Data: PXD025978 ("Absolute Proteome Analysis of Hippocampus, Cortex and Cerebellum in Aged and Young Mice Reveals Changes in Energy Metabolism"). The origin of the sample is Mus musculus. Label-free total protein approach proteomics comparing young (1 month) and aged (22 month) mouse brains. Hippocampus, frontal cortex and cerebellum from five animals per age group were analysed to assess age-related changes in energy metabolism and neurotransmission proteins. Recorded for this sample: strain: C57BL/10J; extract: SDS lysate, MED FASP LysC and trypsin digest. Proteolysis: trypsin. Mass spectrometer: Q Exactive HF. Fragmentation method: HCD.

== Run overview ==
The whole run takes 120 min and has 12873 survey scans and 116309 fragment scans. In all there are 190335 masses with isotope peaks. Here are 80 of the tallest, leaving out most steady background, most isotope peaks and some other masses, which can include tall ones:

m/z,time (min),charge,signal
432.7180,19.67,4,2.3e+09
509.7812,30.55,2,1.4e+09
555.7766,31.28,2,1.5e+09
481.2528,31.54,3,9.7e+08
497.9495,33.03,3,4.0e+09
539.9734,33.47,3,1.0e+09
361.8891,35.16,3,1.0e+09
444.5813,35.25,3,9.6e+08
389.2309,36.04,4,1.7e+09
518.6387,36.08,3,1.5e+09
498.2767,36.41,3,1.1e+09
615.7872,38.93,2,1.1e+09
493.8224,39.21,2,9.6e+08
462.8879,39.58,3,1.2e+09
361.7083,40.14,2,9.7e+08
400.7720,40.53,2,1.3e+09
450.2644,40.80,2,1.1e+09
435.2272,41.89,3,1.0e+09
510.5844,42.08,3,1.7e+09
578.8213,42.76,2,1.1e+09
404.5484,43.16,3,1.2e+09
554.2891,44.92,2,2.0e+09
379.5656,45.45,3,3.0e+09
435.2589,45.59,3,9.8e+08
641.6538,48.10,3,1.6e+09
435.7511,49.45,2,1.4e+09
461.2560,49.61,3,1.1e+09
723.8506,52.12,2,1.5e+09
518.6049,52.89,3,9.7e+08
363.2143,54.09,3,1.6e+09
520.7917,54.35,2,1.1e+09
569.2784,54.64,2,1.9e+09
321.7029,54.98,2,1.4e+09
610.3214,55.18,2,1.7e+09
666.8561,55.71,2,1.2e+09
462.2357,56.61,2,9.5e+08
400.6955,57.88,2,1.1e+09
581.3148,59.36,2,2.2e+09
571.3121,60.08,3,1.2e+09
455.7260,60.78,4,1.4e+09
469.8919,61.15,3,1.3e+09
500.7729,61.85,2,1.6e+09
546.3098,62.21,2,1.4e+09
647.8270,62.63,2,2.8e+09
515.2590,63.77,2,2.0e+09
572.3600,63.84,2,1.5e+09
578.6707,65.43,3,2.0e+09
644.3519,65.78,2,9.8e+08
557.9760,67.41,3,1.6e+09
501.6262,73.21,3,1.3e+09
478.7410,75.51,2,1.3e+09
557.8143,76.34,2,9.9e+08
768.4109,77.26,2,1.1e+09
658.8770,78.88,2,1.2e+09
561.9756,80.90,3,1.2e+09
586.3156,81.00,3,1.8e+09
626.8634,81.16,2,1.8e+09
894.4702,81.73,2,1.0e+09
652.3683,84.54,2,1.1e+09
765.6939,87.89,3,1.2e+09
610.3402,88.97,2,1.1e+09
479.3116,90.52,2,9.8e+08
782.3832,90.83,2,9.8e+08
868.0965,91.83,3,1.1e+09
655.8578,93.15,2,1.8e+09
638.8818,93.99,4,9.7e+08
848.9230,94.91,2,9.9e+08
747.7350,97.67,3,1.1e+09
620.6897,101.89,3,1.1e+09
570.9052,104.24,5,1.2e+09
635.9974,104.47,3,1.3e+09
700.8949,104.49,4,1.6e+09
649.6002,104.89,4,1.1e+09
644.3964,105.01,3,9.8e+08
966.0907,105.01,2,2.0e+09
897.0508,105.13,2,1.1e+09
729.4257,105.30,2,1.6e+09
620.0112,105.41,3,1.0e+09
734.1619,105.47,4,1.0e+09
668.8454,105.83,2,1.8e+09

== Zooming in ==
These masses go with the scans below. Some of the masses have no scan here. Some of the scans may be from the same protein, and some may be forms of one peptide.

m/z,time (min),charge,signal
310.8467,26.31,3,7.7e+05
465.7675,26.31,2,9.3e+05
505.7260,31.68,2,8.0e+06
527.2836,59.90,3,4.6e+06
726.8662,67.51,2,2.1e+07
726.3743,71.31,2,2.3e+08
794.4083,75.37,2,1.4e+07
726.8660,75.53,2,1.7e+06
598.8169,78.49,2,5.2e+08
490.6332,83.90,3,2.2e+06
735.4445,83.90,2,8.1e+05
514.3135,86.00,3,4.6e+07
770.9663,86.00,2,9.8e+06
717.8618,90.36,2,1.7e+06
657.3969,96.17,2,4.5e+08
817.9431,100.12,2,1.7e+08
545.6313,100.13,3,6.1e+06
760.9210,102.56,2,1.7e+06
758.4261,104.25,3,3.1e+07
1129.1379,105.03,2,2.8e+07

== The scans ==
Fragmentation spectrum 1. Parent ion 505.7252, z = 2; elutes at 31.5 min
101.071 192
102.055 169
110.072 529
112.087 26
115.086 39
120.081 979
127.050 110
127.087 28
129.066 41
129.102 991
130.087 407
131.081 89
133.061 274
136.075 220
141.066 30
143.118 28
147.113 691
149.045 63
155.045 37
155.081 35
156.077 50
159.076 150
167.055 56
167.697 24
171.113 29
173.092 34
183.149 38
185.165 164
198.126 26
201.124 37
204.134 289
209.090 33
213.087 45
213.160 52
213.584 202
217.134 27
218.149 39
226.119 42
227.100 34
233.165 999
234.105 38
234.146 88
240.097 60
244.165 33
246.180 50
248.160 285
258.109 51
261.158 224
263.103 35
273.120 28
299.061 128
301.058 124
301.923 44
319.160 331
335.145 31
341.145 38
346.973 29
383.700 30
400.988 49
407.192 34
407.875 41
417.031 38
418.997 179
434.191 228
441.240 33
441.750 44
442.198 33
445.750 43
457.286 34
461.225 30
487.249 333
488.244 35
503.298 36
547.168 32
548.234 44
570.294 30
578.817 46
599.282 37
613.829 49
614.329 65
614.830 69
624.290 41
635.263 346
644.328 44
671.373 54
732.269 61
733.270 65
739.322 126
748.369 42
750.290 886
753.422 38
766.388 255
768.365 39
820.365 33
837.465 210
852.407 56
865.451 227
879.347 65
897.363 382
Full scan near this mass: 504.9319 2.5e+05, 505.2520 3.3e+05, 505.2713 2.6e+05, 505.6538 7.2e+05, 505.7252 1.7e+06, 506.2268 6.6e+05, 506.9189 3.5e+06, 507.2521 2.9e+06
Peak assignments: y1 147.113; y2 204.134; y3 319.160; y4 434.191; y5 548.234; y6 635.263; y7 750.290; y8 897.363; b2 261.158; y1-H2O 129.102; y1-NH3 130.087; y7-H2O 732.269; y7-NH3 733.270; y8-H2O 879.347; a2 233.165; internal FD 263.103; F immonium 120.081
Possible sequences:
#1 LFDSNN[Deamidated]DGK [95%]

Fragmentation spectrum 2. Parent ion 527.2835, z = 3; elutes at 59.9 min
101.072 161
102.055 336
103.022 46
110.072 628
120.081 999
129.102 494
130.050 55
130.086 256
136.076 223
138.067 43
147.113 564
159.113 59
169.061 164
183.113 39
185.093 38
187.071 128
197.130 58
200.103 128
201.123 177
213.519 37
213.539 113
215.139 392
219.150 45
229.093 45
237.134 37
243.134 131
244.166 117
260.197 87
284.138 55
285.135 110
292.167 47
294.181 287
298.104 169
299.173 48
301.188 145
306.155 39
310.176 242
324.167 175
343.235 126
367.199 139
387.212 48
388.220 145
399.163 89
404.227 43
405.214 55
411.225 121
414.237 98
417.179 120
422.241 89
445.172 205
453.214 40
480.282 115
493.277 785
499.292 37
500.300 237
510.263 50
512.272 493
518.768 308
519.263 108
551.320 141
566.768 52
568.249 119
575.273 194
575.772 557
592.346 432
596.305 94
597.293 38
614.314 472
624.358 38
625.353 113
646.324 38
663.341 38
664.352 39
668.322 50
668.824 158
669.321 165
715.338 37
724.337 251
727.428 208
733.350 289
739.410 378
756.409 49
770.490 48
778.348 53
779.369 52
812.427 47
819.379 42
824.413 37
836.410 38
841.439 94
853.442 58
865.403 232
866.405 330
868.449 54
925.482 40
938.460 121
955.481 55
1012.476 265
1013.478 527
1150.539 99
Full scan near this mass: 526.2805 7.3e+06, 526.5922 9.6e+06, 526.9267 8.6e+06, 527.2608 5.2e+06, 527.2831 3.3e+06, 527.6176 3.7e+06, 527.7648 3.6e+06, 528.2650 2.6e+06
Peak assignments: y1 147.113; y2 310.176; y3 411.225; y4 512.272; y5 625.353; y6 739.410; y7 853.442; b4 499.292; b5 614.314; b7 841.439; b8 955.481; y1-H2O 129.102; y1-NH3 130.086; y2-H2O 292.167; y7-NH3 836.410; b2-H2O 2+ 120.081; b3-NH3 2+ 185.093; b5-H2O 596.305; b5-NH3 597.293; b7-NH3 824.413; b8-NH3 938.460; Q immonium 101.072; E immonium 102.055; Y immonium 136.076
Possible sequences:
#1 KQELDINNITTYK [99%]

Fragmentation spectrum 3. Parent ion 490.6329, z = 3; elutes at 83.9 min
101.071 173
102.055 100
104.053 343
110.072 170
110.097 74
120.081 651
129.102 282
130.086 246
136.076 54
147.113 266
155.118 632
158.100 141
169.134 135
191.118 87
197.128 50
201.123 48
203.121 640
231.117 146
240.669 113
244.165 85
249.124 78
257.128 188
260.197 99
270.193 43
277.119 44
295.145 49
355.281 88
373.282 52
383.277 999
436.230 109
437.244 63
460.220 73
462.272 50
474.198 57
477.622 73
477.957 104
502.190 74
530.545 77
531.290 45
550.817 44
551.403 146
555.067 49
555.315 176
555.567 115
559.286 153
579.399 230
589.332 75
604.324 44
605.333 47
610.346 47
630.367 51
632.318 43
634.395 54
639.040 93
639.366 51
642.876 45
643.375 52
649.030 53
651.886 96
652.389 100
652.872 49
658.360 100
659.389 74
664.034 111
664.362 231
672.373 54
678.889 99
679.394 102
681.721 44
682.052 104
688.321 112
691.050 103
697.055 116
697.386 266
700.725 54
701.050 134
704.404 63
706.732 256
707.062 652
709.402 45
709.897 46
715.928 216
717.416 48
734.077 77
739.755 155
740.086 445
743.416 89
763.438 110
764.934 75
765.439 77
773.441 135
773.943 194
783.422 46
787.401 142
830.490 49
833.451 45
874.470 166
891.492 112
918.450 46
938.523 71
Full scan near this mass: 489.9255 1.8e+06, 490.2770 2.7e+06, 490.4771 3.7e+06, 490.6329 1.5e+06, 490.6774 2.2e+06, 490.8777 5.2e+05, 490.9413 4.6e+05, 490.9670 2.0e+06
Peak assignments: y1 147.113; y2 260.197; y3 373.282; y5 634.395; y6 763.438; y7 891.492; b2 270.193; b3 383.277; b4 2+ 240.669; b5 579.399; y1-H2O 129.102; y1-NH3 130.086; y7-NH3 874.470; y7-H2O 2+ 437.244; a3 355.281; a5 551.403; Q immonium 101.071; E immonium 102.055; F immonium 120.081
Possible sequences:
#1 RLLPVQENFLLK [99%]

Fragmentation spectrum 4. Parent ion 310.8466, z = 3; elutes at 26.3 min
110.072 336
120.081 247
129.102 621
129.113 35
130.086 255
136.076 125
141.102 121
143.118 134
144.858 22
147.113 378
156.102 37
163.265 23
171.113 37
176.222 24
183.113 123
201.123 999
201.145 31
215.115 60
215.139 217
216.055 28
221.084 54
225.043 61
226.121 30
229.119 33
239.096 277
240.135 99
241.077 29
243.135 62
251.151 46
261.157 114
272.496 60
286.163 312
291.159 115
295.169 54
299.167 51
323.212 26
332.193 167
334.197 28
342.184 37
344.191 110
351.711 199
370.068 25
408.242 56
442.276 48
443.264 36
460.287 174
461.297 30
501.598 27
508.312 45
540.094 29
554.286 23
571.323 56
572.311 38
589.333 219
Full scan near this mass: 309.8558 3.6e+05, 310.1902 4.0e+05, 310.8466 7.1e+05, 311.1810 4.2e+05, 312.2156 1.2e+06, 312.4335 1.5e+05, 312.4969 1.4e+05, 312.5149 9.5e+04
Peak assignments: y1 147.113; y2 261.157; y3 332.193; y4 460.287; y5 589.333; y5 2+ 295.169; y6 2+ 351.711; b2 229.119; y1-H2O 129.102; y1-NH3 130.086; y4-H2O 442.276; y4-NH3 443.264; y5-H2O 571.323; y5-NH3 572.311; y5-H2O 2+ 286.163; a2 201.123; internal LE-CO 215.139; internal LE 243.135
Possible sequences:
#1 DLLEKANK [99%]

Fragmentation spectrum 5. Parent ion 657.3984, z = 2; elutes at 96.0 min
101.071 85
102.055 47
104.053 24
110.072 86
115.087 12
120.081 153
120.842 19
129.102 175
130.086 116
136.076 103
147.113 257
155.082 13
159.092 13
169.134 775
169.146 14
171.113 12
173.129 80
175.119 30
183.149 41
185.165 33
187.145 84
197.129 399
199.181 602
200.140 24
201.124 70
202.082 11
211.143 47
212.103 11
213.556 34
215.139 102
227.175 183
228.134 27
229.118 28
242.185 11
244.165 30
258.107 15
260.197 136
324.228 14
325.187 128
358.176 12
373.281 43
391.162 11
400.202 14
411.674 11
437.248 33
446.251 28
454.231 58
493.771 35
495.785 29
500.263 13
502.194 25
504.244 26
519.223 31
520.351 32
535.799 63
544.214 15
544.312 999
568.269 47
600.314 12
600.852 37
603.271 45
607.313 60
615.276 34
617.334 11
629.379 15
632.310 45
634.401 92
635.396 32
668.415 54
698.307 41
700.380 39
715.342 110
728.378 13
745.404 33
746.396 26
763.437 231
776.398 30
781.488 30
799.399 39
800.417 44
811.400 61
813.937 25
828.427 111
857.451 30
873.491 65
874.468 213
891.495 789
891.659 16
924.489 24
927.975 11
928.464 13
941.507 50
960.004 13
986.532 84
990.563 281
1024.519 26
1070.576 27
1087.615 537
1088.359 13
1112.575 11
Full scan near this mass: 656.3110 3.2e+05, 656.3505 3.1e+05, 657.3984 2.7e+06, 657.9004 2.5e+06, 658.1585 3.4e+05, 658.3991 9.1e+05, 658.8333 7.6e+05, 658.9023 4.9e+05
Against scan 3, this peptide measures about 156.09 Da lighter. Shared peaks include scan 3's y1, y2, y3, y6 and y7. Moved by the same mass: that scan's b3 to 227.175 (b2 here).
Peak assignments: y1 147.113; y2 260.197; y3 373.281; y4 520.351; y6 763.437; y7 891.495; y7 2+ 446.251; y8 990.563; y8 2+ 495.785; y9 1087.615; y9 2+ 544.312; y10 2+ 600.852; b2 227.175; b3 324.228; b8 941.507; y1-H2O 129.102; y1-NH3 130.086; y2-H2O 242.185; y7-H2O 873.491; y7-NH3 874.468; y7-H2O 2+ 437.248; y9-NH3 2+ 535.799; b8-NH3 924.489; a2 199.181; internal PV-CO 169.134; internal LP-CO 183.149; internal PV 197.129; internal VQ-CO 200.140; internal LP 211.143; internal VQ 228.134; internal QE 258.107; internal PVQ 325.187; internal ENF 391.162; internal PVQE 454.231; internal ENFL 504.244; internal QENF 519.223; internal PVQEN 568.269; internal PVQENF 715.342; Q immonium 101.071; E immonium 102.055; F immonium 120.081
Possible sequences:
#1 LLPVQENFLLK [99%]

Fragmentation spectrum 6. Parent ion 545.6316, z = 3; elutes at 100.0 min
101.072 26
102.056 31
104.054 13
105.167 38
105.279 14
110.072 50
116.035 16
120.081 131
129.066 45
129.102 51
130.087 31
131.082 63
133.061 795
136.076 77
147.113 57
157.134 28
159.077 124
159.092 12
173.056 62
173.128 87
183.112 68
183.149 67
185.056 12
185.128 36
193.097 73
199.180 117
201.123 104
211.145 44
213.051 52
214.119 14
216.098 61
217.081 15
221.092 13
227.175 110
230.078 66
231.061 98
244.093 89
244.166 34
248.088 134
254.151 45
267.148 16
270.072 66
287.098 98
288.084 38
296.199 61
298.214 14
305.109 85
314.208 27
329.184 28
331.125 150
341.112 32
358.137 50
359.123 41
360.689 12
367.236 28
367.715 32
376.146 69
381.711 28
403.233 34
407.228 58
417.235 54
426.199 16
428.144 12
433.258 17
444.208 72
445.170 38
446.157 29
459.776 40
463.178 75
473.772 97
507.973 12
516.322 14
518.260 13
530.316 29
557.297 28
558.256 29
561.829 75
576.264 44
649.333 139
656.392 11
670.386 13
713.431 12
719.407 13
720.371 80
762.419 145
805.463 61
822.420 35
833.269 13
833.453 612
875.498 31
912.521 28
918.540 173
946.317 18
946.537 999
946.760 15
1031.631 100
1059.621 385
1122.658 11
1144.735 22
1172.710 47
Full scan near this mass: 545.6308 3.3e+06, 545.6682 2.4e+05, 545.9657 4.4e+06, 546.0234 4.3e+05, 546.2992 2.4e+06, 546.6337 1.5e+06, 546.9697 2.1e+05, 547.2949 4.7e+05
Peak assignments: y1 133.061; y2 248.088; y3 305.109; y4 376.146; y5 463.178; y6 576.264; b3 433.258; b5 649.333; b6 762.419; b6 2+ 381.711; b7 833.453; b7 2+ 417.235; b8 946.537; b8 2+ 473.772; b9 1059.621; b9 2+ 530.316; b10 1172.710; y1-NH3 116.035; y2-H2O 230.078; y2-NH3 231.061; y3-H2O 287.098; y3-NH3 288.084; y4-H2O 358.137; y4-NH3 359.123; y5-H2O 445.170; y5-NH3 446.157; y6-H2O 558.256; a7 805.463; a8 918.540; a9 1031.631; internal AG-CO 101.072; internal AG 129.066; internal SA-CO 131.082; internal LA-CO 157.134; internal SA 159.077; internal GD 173.056; internal LS-CO 173.128; internal LS-H2O 183.112; internal LA 185.128; internal LI-CO 199.180; internal LS 201.123; internal SAG 216.098; internal TD 217.081; internal LI 227.175; internal AGD 244.093; internal ILS-H2O 296.199; internal LAL 298.214; internal ILS 314.208; internal LSAG 329.184; internal SAGD 331.125; Y immonium 136.076
Possible sequences:
#1 LYRTDLALILSAGDN [99%]

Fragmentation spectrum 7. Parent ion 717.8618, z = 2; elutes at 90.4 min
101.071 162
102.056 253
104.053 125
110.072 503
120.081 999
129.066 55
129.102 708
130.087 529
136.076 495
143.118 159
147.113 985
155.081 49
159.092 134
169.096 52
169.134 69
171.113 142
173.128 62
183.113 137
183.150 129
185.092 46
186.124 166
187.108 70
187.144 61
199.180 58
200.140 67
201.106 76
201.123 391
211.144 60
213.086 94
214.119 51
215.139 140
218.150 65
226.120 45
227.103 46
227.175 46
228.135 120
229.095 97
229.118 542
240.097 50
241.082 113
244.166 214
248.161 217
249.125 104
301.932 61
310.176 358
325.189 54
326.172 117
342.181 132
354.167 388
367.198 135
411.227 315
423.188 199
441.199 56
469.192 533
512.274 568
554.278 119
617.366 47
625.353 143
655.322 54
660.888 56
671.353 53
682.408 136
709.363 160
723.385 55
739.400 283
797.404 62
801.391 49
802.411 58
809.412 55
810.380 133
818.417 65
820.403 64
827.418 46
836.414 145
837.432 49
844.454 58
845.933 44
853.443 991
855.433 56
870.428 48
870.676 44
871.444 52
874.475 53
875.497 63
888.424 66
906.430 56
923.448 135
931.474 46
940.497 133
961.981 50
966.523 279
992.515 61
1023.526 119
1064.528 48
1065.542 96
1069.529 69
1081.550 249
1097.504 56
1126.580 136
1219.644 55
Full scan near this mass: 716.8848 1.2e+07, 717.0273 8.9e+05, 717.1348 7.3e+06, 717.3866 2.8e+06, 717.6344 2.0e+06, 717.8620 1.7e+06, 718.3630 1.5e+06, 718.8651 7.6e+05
Relative to scan 2, the neutral mass is about 145.12 Da lighter. Shared peaks include that scan's y1, y2, y3, y4, y5, y6 and y7. Moved by the same mass: that scan's b4 to 354.167 (b3 here), b5 to 469.192 (b4 here).
Peak assignments: y1 147.113; y2 310.176; y3 411.227; y4 512.274; y5 625.353; y6 739.400; y7 853.443; y8 966.523; y9 1081.550; b2 241.082; b3 354.167; b4 469.192; b8 923.448; y1-H2O 129.102; y1-NH3 130.087; y7-NH3 836.414; y9-NH3 1064.528; b8-NH3 906.430; a2 213.086; a3 326.172; a4 441.199; internal IT-CO 187.144; internal IN-CO 200.140; internal LD-CO 201.123; internal IT 215.139; internal IN 228.135; internal NN 229.095; internal LD 229.118; Q immonium 101.071; E immonium 102.056; Y immonium 136.076
Possible sequences:
#1 [Gln->pyro-Glu]-QELDINNITTYK [99%]

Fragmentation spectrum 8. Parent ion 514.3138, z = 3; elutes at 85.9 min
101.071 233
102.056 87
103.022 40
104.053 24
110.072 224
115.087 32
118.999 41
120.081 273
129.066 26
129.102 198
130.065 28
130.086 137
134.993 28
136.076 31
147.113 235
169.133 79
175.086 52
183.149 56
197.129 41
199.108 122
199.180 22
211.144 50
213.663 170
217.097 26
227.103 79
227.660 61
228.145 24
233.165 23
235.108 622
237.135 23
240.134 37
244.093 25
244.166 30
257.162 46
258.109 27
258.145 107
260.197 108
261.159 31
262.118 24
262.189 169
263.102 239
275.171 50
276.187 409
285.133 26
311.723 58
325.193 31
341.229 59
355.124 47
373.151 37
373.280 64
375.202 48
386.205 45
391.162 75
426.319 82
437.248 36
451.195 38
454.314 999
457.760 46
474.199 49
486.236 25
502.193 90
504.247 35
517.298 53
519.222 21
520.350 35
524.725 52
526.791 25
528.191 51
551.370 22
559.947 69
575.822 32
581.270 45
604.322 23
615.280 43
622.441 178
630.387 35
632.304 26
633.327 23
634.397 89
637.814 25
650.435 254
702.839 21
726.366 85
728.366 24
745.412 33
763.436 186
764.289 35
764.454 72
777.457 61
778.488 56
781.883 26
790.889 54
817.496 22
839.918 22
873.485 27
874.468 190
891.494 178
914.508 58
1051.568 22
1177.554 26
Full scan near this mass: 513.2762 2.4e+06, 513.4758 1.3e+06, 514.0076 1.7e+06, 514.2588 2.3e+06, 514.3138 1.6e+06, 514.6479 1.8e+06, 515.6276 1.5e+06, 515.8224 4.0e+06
Compared with scan 3, this peptide measures about 71.04 Da heavier. Recurring here: that scan's y1, y2, y3, y5, y6 and y7. Moved by the same mass, divided by the ion's charge: scan 3's b2 to 341.229 (b3 here), b3 to 454.314 (b4 here), b4 2+ to 276.187 (b5 2+ here), b5 to 650.435 (b6 here).
Peak assignments: y1 147.113; y2 260.197; y3 373.280; y4 520.350; y5 634.397; y6 763.436; y7 891.494; b2 228.145; b3 341.229; b4 454.314; b4 2+ 227.660; b5 551.370; b5 2+ 276.187; b6 650.435; b7 778.488; y1-H2O 129.102; y1-NH3 130.086; y7-H2O 873.485; y7-NH3 874.468; y7-H2O 2+ 437.248; b10-H2O 2+ 575.822; a4 426.319; a6 622.441; internal PV-CO 169.133; internal LP-CO 183.149; internal PV 197.129; internal LP 211.144; internal FL-CO 233.165; internal EN 244.093; internal QE 258.109; internal FL 261.159; internal NF 262.118; internal ENF-H2O 373.151; internal NFL 375.202; internal ENF 391.162; internal ENFL 504.247; internal QENF 519.222; Q immonium 101.071; E immonium 102.056; F immonium 120.081
Possible sequences:
#1 ARLLPVQENFLLK [99%]

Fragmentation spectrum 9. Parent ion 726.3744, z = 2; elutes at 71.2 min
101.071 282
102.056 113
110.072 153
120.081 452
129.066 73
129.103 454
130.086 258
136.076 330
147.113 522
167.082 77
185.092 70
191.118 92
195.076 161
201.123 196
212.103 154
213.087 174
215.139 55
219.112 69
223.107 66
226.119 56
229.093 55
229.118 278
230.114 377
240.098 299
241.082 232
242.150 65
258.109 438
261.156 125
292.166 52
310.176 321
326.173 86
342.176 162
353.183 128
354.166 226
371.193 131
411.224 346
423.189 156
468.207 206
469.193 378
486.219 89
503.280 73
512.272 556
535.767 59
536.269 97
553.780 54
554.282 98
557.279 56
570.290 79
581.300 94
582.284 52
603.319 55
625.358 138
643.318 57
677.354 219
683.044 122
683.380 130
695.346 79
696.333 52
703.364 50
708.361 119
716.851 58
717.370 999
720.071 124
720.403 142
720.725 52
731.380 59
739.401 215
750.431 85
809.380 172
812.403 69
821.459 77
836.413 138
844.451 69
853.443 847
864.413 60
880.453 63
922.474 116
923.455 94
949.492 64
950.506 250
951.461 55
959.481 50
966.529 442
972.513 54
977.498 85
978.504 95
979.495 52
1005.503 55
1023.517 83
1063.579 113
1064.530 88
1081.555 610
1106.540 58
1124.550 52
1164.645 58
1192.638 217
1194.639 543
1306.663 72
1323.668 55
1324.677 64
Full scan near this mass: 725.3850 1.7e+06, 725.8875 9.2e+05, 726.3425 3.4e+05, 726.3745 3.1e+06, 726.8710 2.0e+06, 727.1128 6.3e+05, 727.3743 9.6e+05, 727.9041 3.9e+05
Compared with scan 7, the neutral mass is about 17.03 Da heavier. Recurring here: that scan's y2, y3, y4, y5, y6, y7, y8 and y9. Shifted by that mass: that scan's b2 to 258.109, b3 to 371.193, b4 to 486.219.
Peak assignments: y1 147.113; y2 310.176; y3 411.224; y4 512.272; y5 625.358; y6 739.401; y7 853.443; y8 966.529; y9 1081.555; y10 1194.639; b2 258.109; b3 371.193; b4 486.219; y1-H2O 129.103; y1-NH3 130.086; y2-H2O 292.166; y7-NH3 836.413; y8-NH3 949.492; y9-NH3 1064.530; y11-NH3 1306.663; b2-H2O 240.098; b2-NH3 241.082; b3-H2O 353.183; b3-NH3 354.166; b4-H2O 468.207; b4-NH3 469.193; b7-H2O 809.380; b8-NH3 923.455; b9-H2O 1023.517; b10-H2O 1124.550; a1 101.071; a2 230.114; precursor-H2O 2+ 717.370; internal LD-CO 201.123; internal IT 215.139; internal NN 229.093; internal LD 229.118; internal INN 342.176; E immonium 102.056; Y immonium 136.076
Possible sequences:
#1 QELDINNITTYK [99%]

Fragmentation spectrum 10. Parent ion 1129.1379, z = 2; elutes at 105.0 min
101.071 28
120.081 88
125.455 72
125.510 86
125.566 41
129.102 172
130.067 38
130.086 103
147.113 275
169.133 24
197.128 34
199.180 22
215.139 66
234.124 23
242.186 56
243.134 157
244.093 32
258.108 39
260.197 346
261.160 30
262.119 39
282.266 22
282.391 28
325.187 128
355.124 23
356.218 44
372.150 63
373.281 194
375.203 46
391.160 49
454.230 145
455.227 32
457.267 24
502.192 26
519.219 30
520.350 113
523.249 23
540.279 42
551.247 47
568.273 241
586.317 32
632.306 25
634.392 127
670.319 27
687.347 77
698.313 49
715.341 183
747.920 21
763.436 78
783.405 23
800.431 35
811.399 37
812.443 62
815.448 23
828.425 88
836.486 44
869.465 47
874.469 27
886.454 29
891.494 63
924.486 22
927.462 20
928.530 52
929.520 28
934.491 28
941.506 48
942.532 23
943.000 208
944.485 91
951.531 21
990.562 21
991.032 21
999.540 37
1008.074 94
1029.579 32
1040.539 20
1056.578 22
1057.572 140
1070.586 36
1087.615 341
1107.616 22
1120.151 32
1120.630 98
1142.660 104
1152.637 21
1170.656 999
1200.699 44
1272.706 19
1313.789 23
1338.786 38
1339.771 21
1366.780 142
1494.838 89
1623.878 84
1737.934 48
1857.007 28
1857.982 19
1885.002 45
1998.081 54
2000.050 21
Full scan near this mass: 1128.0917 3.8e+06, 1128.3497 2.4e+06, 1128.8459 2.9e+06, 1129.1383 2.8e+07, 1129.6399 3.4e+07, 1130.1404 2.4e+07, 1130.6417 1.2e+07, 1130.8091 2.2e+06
Relative to scan 8, the neutral mass is about 716.34 Da heavier. The peaks in common include that scan's y1, y2, y3, y4, y5, y6 and y7. Shifted by that mass: that scan's b2 to 944.485 (b8 here), b3 to 1057.572 (b9 here), b4 to 1170.656 (b10 here), b6 to 1366.780 (b12 here), b7 to 1494.838 (b13 here).
Peak assignments: y1 147.113; y2 260.197; y3 373.281; y4 520.350; y5 634.392; y6 763.436; y7 891.494; y8 990.562; y9 1087.615; y10 1200.699; y11 1313.789; y14 2+ 836.486; y16 2+ 951.531; y17 2+ 1008.074; b2 243.134; b3 356.218; b4 457.267; b8 944.485; b9 1057.572; b10 1170.656; b12 1366.780; b13 1494.838; b13 2+ 747.920; b14 1623.878; b14 2+ 812.443; b15 1737.934; b15 2+ 869.465; b16 1885.002; b16 2+ 943.000; b17 1998.081; b17 2+ 999.540; y1-H2O 129.102; y1-NH3 130.086; y2-H2O 242.186; y7-NH3 874.469; y9-NH3 1070.586; y16-H2O 2+ 942.532; b8-NH3 927.462; b9-NH3 1040.539; b10-H2O 1152.637; b16-NH3 2+ 934.491; b17-NH3 2+ 991.032; a2 215.139; a9 1029.579; a10 1142.660; a12 1338.786; a16 1857.007; precursor-NH3 2+ 1120.630; internal PV-CO 169.133; internal PV 197.128; internal NF-CO 234.124; internal EN 244.093; internal QE 258.108; internal FL 261.160; internal NF 262.119; internal PVQ 325.187; internal QEN 372.150; internal NFL 375.203; internal ENF 391.160; internal PVQE 454.230; internal QENF 519.219; internal PVQEN 568.273; internal PVQENF 715.341; Q immonium 101.071; F immonium 120.081
Possible sequences:
#1 LELTEMARLLPVQENFLLK [99%]

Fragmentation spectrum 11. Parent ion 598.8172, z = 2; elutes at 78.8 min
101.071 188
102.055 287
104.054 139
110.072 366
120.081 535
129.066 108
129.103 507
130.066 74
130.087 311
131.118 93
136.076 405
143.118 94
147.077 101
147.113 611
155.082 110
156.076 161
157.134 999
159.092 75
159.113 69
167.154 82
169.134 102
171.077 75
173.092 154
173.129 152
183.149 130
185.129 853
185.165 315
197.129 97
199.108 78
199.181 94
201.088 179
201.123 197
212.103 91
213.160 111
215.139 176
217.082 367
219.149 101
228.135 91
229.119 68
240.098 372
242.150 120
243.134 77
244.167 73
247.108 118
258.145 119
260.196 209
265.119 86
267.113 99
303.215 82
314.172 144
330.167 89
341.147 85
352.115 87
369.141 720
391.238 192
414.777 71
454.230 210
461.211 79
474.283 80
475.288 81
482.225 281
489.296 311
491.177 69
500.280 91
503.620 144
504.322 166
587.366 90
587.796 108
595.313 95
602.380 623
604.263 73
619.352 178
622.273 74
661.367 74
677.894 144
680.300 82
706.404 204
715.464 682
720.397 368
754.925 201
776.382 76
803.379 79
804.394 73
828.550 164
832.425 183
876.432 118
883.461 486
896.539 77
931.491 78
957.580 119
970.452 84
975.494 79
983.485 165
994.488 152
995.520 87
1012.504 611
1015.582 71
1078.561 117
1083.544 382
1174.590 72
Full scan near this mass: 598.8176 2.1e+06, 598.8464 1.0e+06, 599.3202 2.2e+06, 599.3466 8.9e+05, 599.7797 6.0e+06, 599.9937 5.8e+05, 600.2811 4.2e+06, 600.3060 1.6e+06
Peak assignments: y1 147.113; y2 260.196; y3 391.238; y4 504.322; y5 619.352; y6 720.397; y7 883.461; y8 1012.504; y9 1083.544; b2 185.129; b3 314.172; y1-H2O 129.103; y1-NH3 130.087; y8-H2O 994.488; a2 157.134; internal TDL 330.167; E immonium 102.055; M immonium 104.054; Y immonium 136.076
Possible sequences:
#1 LAEYTDLMLK [99%]

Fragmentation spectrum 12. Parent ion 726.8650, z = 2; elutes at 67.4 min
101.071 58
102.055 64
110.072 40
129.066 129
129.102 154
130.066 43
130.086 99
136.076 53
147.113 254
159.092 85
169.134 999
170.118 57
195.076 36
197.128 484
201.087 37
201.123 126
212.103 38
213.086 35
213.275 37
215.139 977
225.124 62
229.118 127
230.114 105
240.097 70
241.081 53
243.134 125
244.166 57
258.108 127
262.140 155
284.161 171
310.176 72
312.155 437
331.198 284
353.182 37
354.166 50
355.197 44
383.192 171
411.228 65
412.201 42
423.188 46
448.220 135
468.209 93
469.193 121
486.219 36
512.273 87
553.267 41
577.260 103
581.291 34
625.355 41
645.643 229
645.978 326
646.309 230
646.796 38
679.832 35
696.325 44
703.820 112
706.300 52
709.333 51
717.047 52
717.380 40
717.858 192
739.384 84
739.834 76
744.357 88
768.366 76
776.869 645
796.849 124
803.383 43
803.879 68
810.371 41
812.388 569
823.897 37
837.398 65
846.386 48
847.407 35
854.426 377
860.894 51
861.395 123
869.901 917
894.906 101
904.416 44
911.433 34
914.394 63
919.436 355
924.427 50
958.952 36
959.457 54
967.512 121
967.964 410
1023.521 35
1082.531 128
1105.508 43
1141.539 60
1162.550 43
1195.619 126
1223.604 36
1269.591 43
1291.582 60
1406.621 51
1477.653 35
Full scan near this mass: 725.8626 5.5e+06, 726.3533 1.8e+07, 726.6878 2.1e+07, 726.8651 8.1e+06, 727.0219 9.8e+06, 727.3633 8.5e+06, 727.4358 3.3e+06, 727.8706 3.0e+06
Compared with scan 9, the neutral mass is about 0.98 Da heavier. Shared peaks include that scan's b2, b4, y1, y2, y3, y4 and y5. Shifted by that mass: that scan's y7 to 854.426, y8 to 967.512, y9 to 1082.531, y10 to 1195.619.
Peak assignments: y1 147.113; y2 310.176; y3 411.228; y4 512.273; y5 625.355; y7 854.426; y8 967.512; y9 1082.531; y10 1195.619; b2 258.108; b4 486.219; y1-H2O 129.102; y1-NH3 130.086; y7-NH3 837.398; b2-H2O 240.097; b2-NH3 241.081; b3-H2O 353.182; b3-NH3 354.166; b4-H2O 468.209; b4-NH3 469.193; b5-H2O 581.291; b6-H2O 696.325; b8-NH3 924.427; a1 101.071; a2 230.114; precursor-H2O 2+ 717.858; E immonium 102.055; Y immonium 136.076
Possible sequences:
#1 QELDIN[Deamidated]NITTYK [80%]
#2 QELDINN[Deamidated]ITTYK [20%]
These differ only in where the modification sits.

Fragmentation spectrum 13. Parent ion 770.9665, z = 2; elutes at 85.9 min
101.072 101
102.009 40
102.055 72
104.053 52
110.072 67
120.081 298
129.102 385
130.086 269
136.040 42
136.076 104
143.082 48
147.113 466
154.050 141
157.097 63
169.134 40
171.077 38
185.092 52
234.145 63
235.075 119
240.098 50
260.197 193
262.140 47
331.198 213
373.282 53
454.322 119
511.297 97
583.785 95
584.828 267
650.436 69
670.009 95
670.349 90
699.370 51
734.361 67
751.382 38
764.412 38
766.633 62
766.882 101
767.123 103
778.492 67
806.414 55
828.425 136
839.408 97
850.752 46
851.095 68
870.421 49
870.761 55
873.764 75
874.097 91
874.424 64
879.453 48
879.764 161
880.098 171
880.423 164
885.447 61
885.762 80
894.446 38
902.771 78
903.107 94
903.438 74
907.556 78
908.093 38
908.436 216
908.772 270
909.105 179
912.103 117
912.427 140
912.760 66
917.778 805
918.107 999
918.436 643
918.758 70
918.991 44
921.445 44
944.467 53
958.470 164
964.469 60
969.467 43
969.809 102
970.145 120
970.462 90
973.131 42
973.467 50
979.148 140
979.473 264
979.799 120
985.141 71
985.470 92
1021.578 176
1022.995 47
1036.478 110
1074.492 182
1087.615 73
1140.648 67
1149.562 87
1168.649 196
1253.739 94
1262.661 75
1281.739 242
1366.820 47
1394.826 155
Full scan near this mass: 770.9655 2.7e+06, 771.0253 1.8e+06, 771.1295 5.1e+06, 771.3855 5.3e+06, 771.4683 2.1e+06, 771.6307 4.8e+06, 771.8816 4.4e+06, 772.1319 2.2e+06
The same neutral mass as scan 8, at another charge and at about the same time. Shared peaks include that scan's b6, b7, y1, y2 and y3.
Peak assignments: y1 147.113; y2 260.197; y3 373.282; y9 1087.615; b6 650.436; b7 778.492; b9 1021.578; b9 2+ 511.297; b10 1168.649; b10 2+ 584.828; b11 1281.739; b12 1394.826; y1-H2O 129.102; y1-NH3 130.086; a10 1140.648; a11 1253.739; a12 1366.820; Q immonium 101.072; E immonium 102.055; F immonium 120.081
Possible sequences:
#1 ARLLPVQENFLLK [98%]

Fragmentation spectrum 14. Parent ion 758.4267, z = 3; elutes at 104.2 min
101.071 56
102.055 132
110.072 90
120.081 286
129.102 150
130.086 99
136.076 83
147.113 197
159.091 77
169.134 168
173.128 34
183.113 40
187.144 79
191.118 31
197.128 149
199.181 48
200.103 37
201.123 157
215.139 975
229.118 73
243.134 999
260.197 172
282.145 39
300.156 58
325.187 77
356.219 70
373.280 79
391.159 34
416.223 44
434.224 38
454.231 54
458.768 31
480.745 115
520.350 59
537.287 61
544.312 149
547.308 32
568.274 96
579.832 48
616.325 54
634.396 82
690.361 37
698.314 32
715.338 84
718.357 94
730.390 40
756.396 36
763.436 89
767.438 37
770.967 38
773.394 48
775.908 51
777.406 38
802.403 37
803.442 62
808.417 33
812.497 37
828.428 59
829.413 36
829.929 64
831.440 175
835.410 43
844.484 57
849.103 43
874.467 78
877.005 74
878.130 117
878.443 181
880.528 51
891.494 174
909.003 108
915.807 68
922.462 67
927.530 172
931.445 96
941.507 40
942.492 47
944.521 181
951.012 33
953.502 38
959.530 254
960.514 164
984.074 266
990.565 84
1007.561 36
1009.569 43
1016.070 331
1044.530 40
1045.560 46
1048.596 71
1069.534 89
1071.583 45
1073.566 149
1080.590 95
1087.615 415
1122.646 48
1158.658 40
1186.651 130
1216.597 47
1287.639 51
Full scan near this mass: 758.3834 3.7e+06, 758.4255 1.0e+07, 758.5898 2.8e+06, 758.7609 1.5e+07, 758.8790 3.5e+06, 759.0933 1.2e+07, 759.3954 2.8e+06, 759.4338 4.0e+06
Compared with scan 10, the neutral mass is about 16.00 Da heavier. Shared peaks include scan 10's y2, y3, y4, y5, y6, y7, y8 and y9. Shifted by that mass, divided by the ion's charge: scan 10's b9 to 1073.566, b10 to 1186.651, y14 2+ to 844.484, y16 2+ to 959.530, y17 2+ to 1016.070.
Peak assignments: y1 147.113; y2 260.197; y3 373.280; y3 2+ 187.144; y4 520.350; y5 634.396; y6 763.436; y7 891.494; y8 990.565; y9 1087.615; y9 2+ 544.312; y13 2+ 770.967; y14 2+ 844.484; y15 2+ 909.003; y16 2+ 959.530; y17 2+ 1016.070; y18 2+ 1080.590; b2 243.134; b3 356.219; b8 2+ 480.745; b9 1073.566; b9 2+ 537.287; b10 1186.651; y1-H2O 129.102; y1-NH3 130.086; y7-NH3 874.467; y15-CH4SO 2+ 877.005; y16-CH4SO 2+ 927.530; y17-CH4SO 2+ 984.074; y17-NH3 2+ 1007.561; y18-CH4SO 2+ 1048.596; y18-H2O 2+ 1071.583; b6-H2O 715.338; b9-CH4SO 1009.569; b10-CH4SO 1122.646; b16-NH3 2+ 942.492; a2 215.139; a10 1158.658; internal PV-CO 169.134; internal PV 197.128; internal PVQ 325.187; internal ENF 391.159; internal PVQE 454.231; internal PVQEN 568.274; Q immonium 101.071; E immonium 102.055; F immonium 120.081
Possible sequences:
#1 LELTEM[Oxidation]ARLLPVQENFLLK [99%]

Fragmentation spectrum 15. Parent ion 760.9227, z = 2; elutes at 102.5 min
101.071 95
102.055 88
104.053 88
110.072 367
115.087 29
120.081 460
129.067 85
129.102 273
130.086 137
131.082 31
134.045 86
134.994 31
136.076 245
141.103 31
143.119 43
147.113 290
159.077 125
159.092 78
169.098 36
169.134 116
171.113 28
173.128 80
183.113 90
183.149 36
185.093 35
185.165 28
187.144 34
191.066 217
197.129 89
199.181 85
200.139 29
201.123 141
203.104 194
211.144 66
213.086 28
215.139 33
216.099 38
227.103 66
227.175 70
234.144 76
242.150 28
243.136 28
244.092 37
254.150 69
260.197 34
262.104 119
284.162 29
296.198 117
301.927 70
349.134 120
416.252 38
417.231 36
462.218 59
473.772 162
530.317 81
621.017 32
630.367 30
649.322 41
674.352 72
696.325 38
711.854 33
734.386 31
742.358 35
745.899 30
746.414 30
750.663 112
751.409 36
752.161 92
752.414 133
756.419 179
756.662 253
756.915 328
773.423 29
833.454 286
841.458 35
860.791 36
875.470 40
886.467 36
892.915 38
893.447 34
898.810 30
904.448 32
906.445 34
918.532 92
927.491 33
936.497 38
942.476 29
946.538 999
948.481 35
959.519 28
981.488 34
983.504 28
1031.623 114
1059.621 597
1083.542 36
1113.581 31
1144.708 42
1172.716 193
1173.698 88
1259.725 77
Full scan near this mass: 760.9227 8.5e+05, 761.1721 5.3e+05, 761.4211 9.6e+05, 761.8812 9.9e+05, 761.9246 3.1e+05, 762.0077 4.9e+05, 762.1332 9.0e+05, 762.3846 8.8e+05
Against scan 6, the neutral mass is about 114.04 Da lighter. Recurring here: scan 6's b5, b7, b7 2+, b8, b8 2+, b9, b9 2+ and b10. Moved by the same mass: scan 6's y2 to 134.045 (y1 here), y3 to 191.066 (y2 here), y4 to 262.104 (y3 here), y5 to 349.134 (y4 here), y6 to 462.218 (y5 here).
Peak assignments: y1 134.045; y2 191.066; y3 262.104; y4 349.134; y5 462.218; b5 649.322; b7 833.454; b7 2+ 417.231; b8 946.538; b8 2+ 473.772; b9 1059.621; b9 2+ 530.317; b10 1172.716; b11 1259.725; b11 2+ 630.367; y3-H2O 244.092; a9 1031.623; a10 1144.708; precursor-NH3 2+ 752.414; internal SAG 216.099; Y immonium 136.076
Possible sequences:
#1 LYRTDLALILSAGD [99%]

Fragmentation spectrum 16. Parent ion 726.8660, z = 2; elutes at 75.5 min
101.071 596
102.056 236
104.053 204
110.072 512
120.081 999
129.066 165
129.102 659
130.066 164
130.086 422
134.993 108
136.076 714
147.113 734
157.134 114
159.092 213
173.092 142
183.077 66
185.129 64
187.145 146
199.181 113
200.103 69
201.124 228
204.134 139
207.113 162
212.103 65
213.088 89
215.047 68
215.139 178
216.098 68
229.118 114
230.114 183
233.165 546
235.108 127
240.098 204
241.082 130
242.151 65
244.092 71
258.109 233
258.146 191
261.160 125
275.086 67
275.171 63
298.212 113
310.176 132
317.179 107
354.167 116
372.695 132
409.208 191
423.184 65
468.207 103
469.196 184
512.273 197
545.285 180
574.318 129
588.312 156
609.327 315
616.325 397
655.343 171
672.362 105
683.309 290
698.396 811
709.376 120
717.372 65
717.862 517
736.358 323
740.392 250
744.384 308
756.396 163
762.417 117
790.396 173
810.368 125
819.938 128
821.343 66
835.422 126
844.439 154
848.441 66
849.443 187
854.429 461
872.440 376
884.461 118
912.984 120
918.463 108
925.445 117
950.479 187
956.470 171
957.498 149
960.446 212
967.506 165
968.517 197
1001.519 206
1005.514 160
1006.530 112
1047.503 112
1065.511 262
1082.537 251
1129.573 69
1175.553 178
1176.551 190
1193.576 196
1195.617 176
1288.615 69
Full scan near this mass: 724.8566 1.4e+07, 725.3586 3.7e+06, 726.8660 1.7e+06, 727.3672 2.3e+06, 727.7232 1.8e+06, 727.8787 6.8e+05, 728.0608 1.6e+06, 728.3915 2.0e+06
Compared with scan 9, this peptide measures about 0.98 Da heavier. Shared peaks include scan 9's b2, y1, y2 and y4. Shifted by that mass: that scan's y6 to 740.392, y7 to 854.429, y8 to 967.506, y9 to 1082.537, y10 to 1195.617.
Peak assignments: y1 147.113; y2 310.176; y4 512.273; y6 740.392; y7 854.429; y8 967.506; y9 1082.537; y10 1195.617; b2 258.109; y1-H2O 129.102; y1-NH3 130.086; y8-NH3 950.479; y9-NH3 1065.511; b2-H2O 240.098; b2-NH3 241.082; b3-NH3 354.167; b4-H2O 468.207; b4-NH3 469.196; b7-H2O 810.368; b11-H2O 1288.615; a1 101.071; a2 230.114; precursor-H2O 2+ 717.862; E immonium 102.056; Y immonium 136.076; y8 M+1 968.517
Possible sequences:
#1 QELDINN[Deamidated]ITTYK [90%]
#2 QELDIN[Deamidated]NITTYK [5%]
These differ only in where the modification sits.

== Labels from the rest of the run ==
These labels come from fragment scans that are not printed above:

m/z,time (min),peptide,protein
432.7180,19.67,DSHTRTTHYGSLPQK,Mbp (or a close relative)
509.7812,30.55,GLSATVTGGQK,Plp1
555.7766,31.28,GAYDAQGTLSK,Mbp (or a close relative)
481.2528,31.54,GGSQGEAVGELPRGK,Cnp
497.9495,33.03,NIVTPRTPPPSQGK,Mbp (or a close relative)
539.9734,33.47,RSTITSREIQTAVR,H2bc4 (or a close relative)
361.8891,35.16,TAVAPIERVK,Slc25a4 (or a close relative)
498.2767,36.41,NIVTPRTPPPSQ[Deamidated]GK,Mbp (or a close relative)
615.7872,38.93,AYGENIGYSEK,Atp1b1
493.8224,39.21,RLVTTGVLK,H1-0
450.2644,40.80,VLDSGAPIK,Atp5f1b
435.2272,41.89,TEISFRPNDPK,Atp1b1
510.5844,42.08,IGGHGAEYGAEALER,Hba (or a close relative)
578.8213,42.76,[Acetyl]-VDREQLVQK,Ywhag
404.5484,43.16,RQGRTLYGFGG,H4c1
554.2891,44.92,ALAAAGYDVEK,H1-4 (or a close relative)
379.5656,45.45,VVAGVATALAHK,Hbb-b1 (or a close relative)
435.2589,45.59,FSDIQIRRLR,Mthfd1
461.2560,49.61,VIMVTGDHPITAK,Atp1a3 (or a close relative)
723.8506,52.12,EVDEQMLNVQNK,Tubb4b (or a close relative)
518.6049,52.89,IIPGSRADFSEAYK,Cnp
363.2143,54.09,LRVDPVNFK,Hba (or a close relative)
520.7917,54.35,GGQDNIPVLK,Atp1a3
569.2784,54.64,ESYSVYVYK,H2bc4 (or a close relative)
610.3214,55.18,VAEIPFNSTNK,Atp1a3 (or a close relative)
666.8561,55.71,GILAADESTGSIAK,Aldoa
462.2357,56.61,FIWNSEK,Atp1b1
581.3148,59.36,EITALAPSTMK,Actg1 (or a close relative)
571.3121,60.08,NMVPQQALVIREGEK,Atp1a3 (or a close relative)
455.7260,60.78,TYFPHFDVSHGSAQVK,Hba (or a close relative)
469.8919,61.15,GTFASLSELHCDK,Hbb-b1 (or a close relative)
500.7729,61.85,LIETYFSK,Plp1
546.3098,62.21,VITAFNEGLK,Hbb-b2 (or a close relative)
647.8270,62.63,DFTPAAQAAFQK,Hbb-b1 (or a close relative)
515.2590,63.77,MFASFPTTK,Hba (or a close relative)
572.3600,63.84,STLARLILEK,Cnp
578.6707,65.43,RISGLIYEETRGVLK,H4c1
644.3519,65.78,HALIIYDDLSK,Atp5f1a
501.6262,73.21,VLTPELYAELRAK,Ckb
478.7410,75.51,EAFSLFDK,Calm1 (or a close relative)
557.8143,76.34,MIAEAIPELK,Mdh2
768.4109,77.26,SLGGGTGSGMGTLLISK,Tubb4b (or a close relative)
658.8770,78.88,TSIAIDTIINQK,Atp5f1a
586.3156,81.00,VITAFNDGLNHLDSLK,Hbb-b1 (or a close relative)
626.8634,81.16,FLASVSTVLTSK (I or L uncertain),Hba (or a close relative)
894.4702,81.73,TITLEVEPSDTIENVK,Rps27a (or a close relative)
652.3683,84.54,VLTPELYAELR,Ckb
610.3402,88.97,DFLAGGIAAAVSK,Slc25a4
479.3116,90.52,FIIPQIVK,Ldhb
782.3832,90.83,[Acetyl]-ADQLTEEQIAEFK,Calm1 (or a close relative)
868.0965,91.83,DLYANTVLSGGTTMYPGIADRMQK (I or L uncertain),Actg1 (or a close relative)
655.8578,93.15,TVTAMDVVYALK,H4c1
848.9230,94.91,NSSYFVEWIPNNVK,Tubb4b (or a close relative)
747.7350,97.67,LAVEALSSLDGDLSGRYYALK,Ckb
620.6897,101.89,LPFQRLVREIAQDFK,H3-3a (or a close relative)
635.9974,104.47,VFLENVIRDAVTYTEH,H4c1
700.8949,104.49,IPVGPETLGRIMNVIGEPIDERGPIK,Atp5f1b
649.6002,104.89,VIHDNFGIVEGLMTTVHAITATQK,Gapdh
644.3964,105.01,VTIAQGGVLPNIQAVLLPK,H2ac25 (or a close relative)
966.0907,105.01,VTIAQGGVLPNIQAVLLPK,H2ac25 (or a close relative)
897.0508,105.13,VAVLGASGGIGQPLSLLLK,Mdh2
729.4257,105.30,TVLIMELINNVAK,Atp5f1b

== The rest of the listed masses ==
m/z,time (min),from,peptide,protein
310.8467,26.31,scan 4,DLLEKANK,Calb1
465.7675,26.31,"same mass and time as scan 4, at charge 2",DLLEKANK,Calb1
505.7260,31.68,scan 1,LFDSNN[Deamidated]DGK,Calb1
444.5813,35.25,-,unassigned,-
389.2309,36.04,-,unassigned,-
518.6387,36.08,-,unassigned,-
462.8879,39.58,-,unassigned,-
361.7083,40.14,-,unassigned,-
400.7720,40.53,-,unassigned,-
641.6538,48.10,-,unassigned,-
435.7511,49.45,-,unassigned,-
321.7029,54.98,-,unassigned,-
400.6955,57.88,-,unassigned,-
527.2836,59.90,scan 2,KQELDINNITTYK,Calb1
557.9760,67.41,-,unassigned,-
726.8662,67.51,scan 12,QELDIN[Deamidated]NITTYK (site uncertain),Calb1
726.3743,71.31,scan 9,QELDINNITTYK,Calb1
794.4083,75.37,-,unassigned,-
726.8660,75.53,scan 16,QELDINN[Deamidated]ITTYK (site uncertain),Calb1
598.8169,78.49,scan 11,LAEYTDLMLK,Calb1
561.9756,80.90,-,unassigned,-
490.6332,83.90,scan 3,RLLPVQENFLLK,Calb1 (or a close relative)
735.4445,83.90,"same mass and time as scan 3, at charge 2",RLLPVQENFLLK,Calb1 (or a close relative)
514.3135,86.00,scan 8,ARLLPVQENFLLK,Calb1
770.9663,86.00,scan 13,ARLLPVQENFLLK,Calb1
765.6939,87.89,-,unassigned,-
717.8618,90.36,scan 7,[Gln->pyro-Glu]-QELDINNITTYK,Calb1
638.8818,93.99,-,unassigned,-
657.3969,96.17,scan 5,LLPVQENFLLK,Calb1 (or a close relative)
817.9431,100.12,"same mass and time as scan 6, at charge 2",LYRTDLALILSAGDN,Calb1
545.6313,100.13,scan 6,LYRTDLALILSAGDN,Calb1
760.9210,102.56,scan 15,LYRTDLALILSAGD,Calb1
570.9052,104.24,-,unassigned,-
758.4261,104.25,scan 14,LELTEM[Oxidation]ARLLPVQENFLLK,Calb1
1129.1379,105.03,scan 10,LELTEMARLLPVQENFLLK,Calb1
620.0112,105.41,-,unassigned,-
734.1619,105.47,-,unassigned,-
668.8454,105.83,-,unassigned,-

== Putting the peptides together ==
- Scans 1, 2, 3, 4, 5, 6, 7, 8, 9, 10, 11, 12, 13, 14, 15 and 16: 11 peptides of Calbindin (Calb1, P12658). These scans cover residues 129-136, 143-180, 223-235 and 247-261 of its 261 residues. 2 of the peptides could also come from a close relative.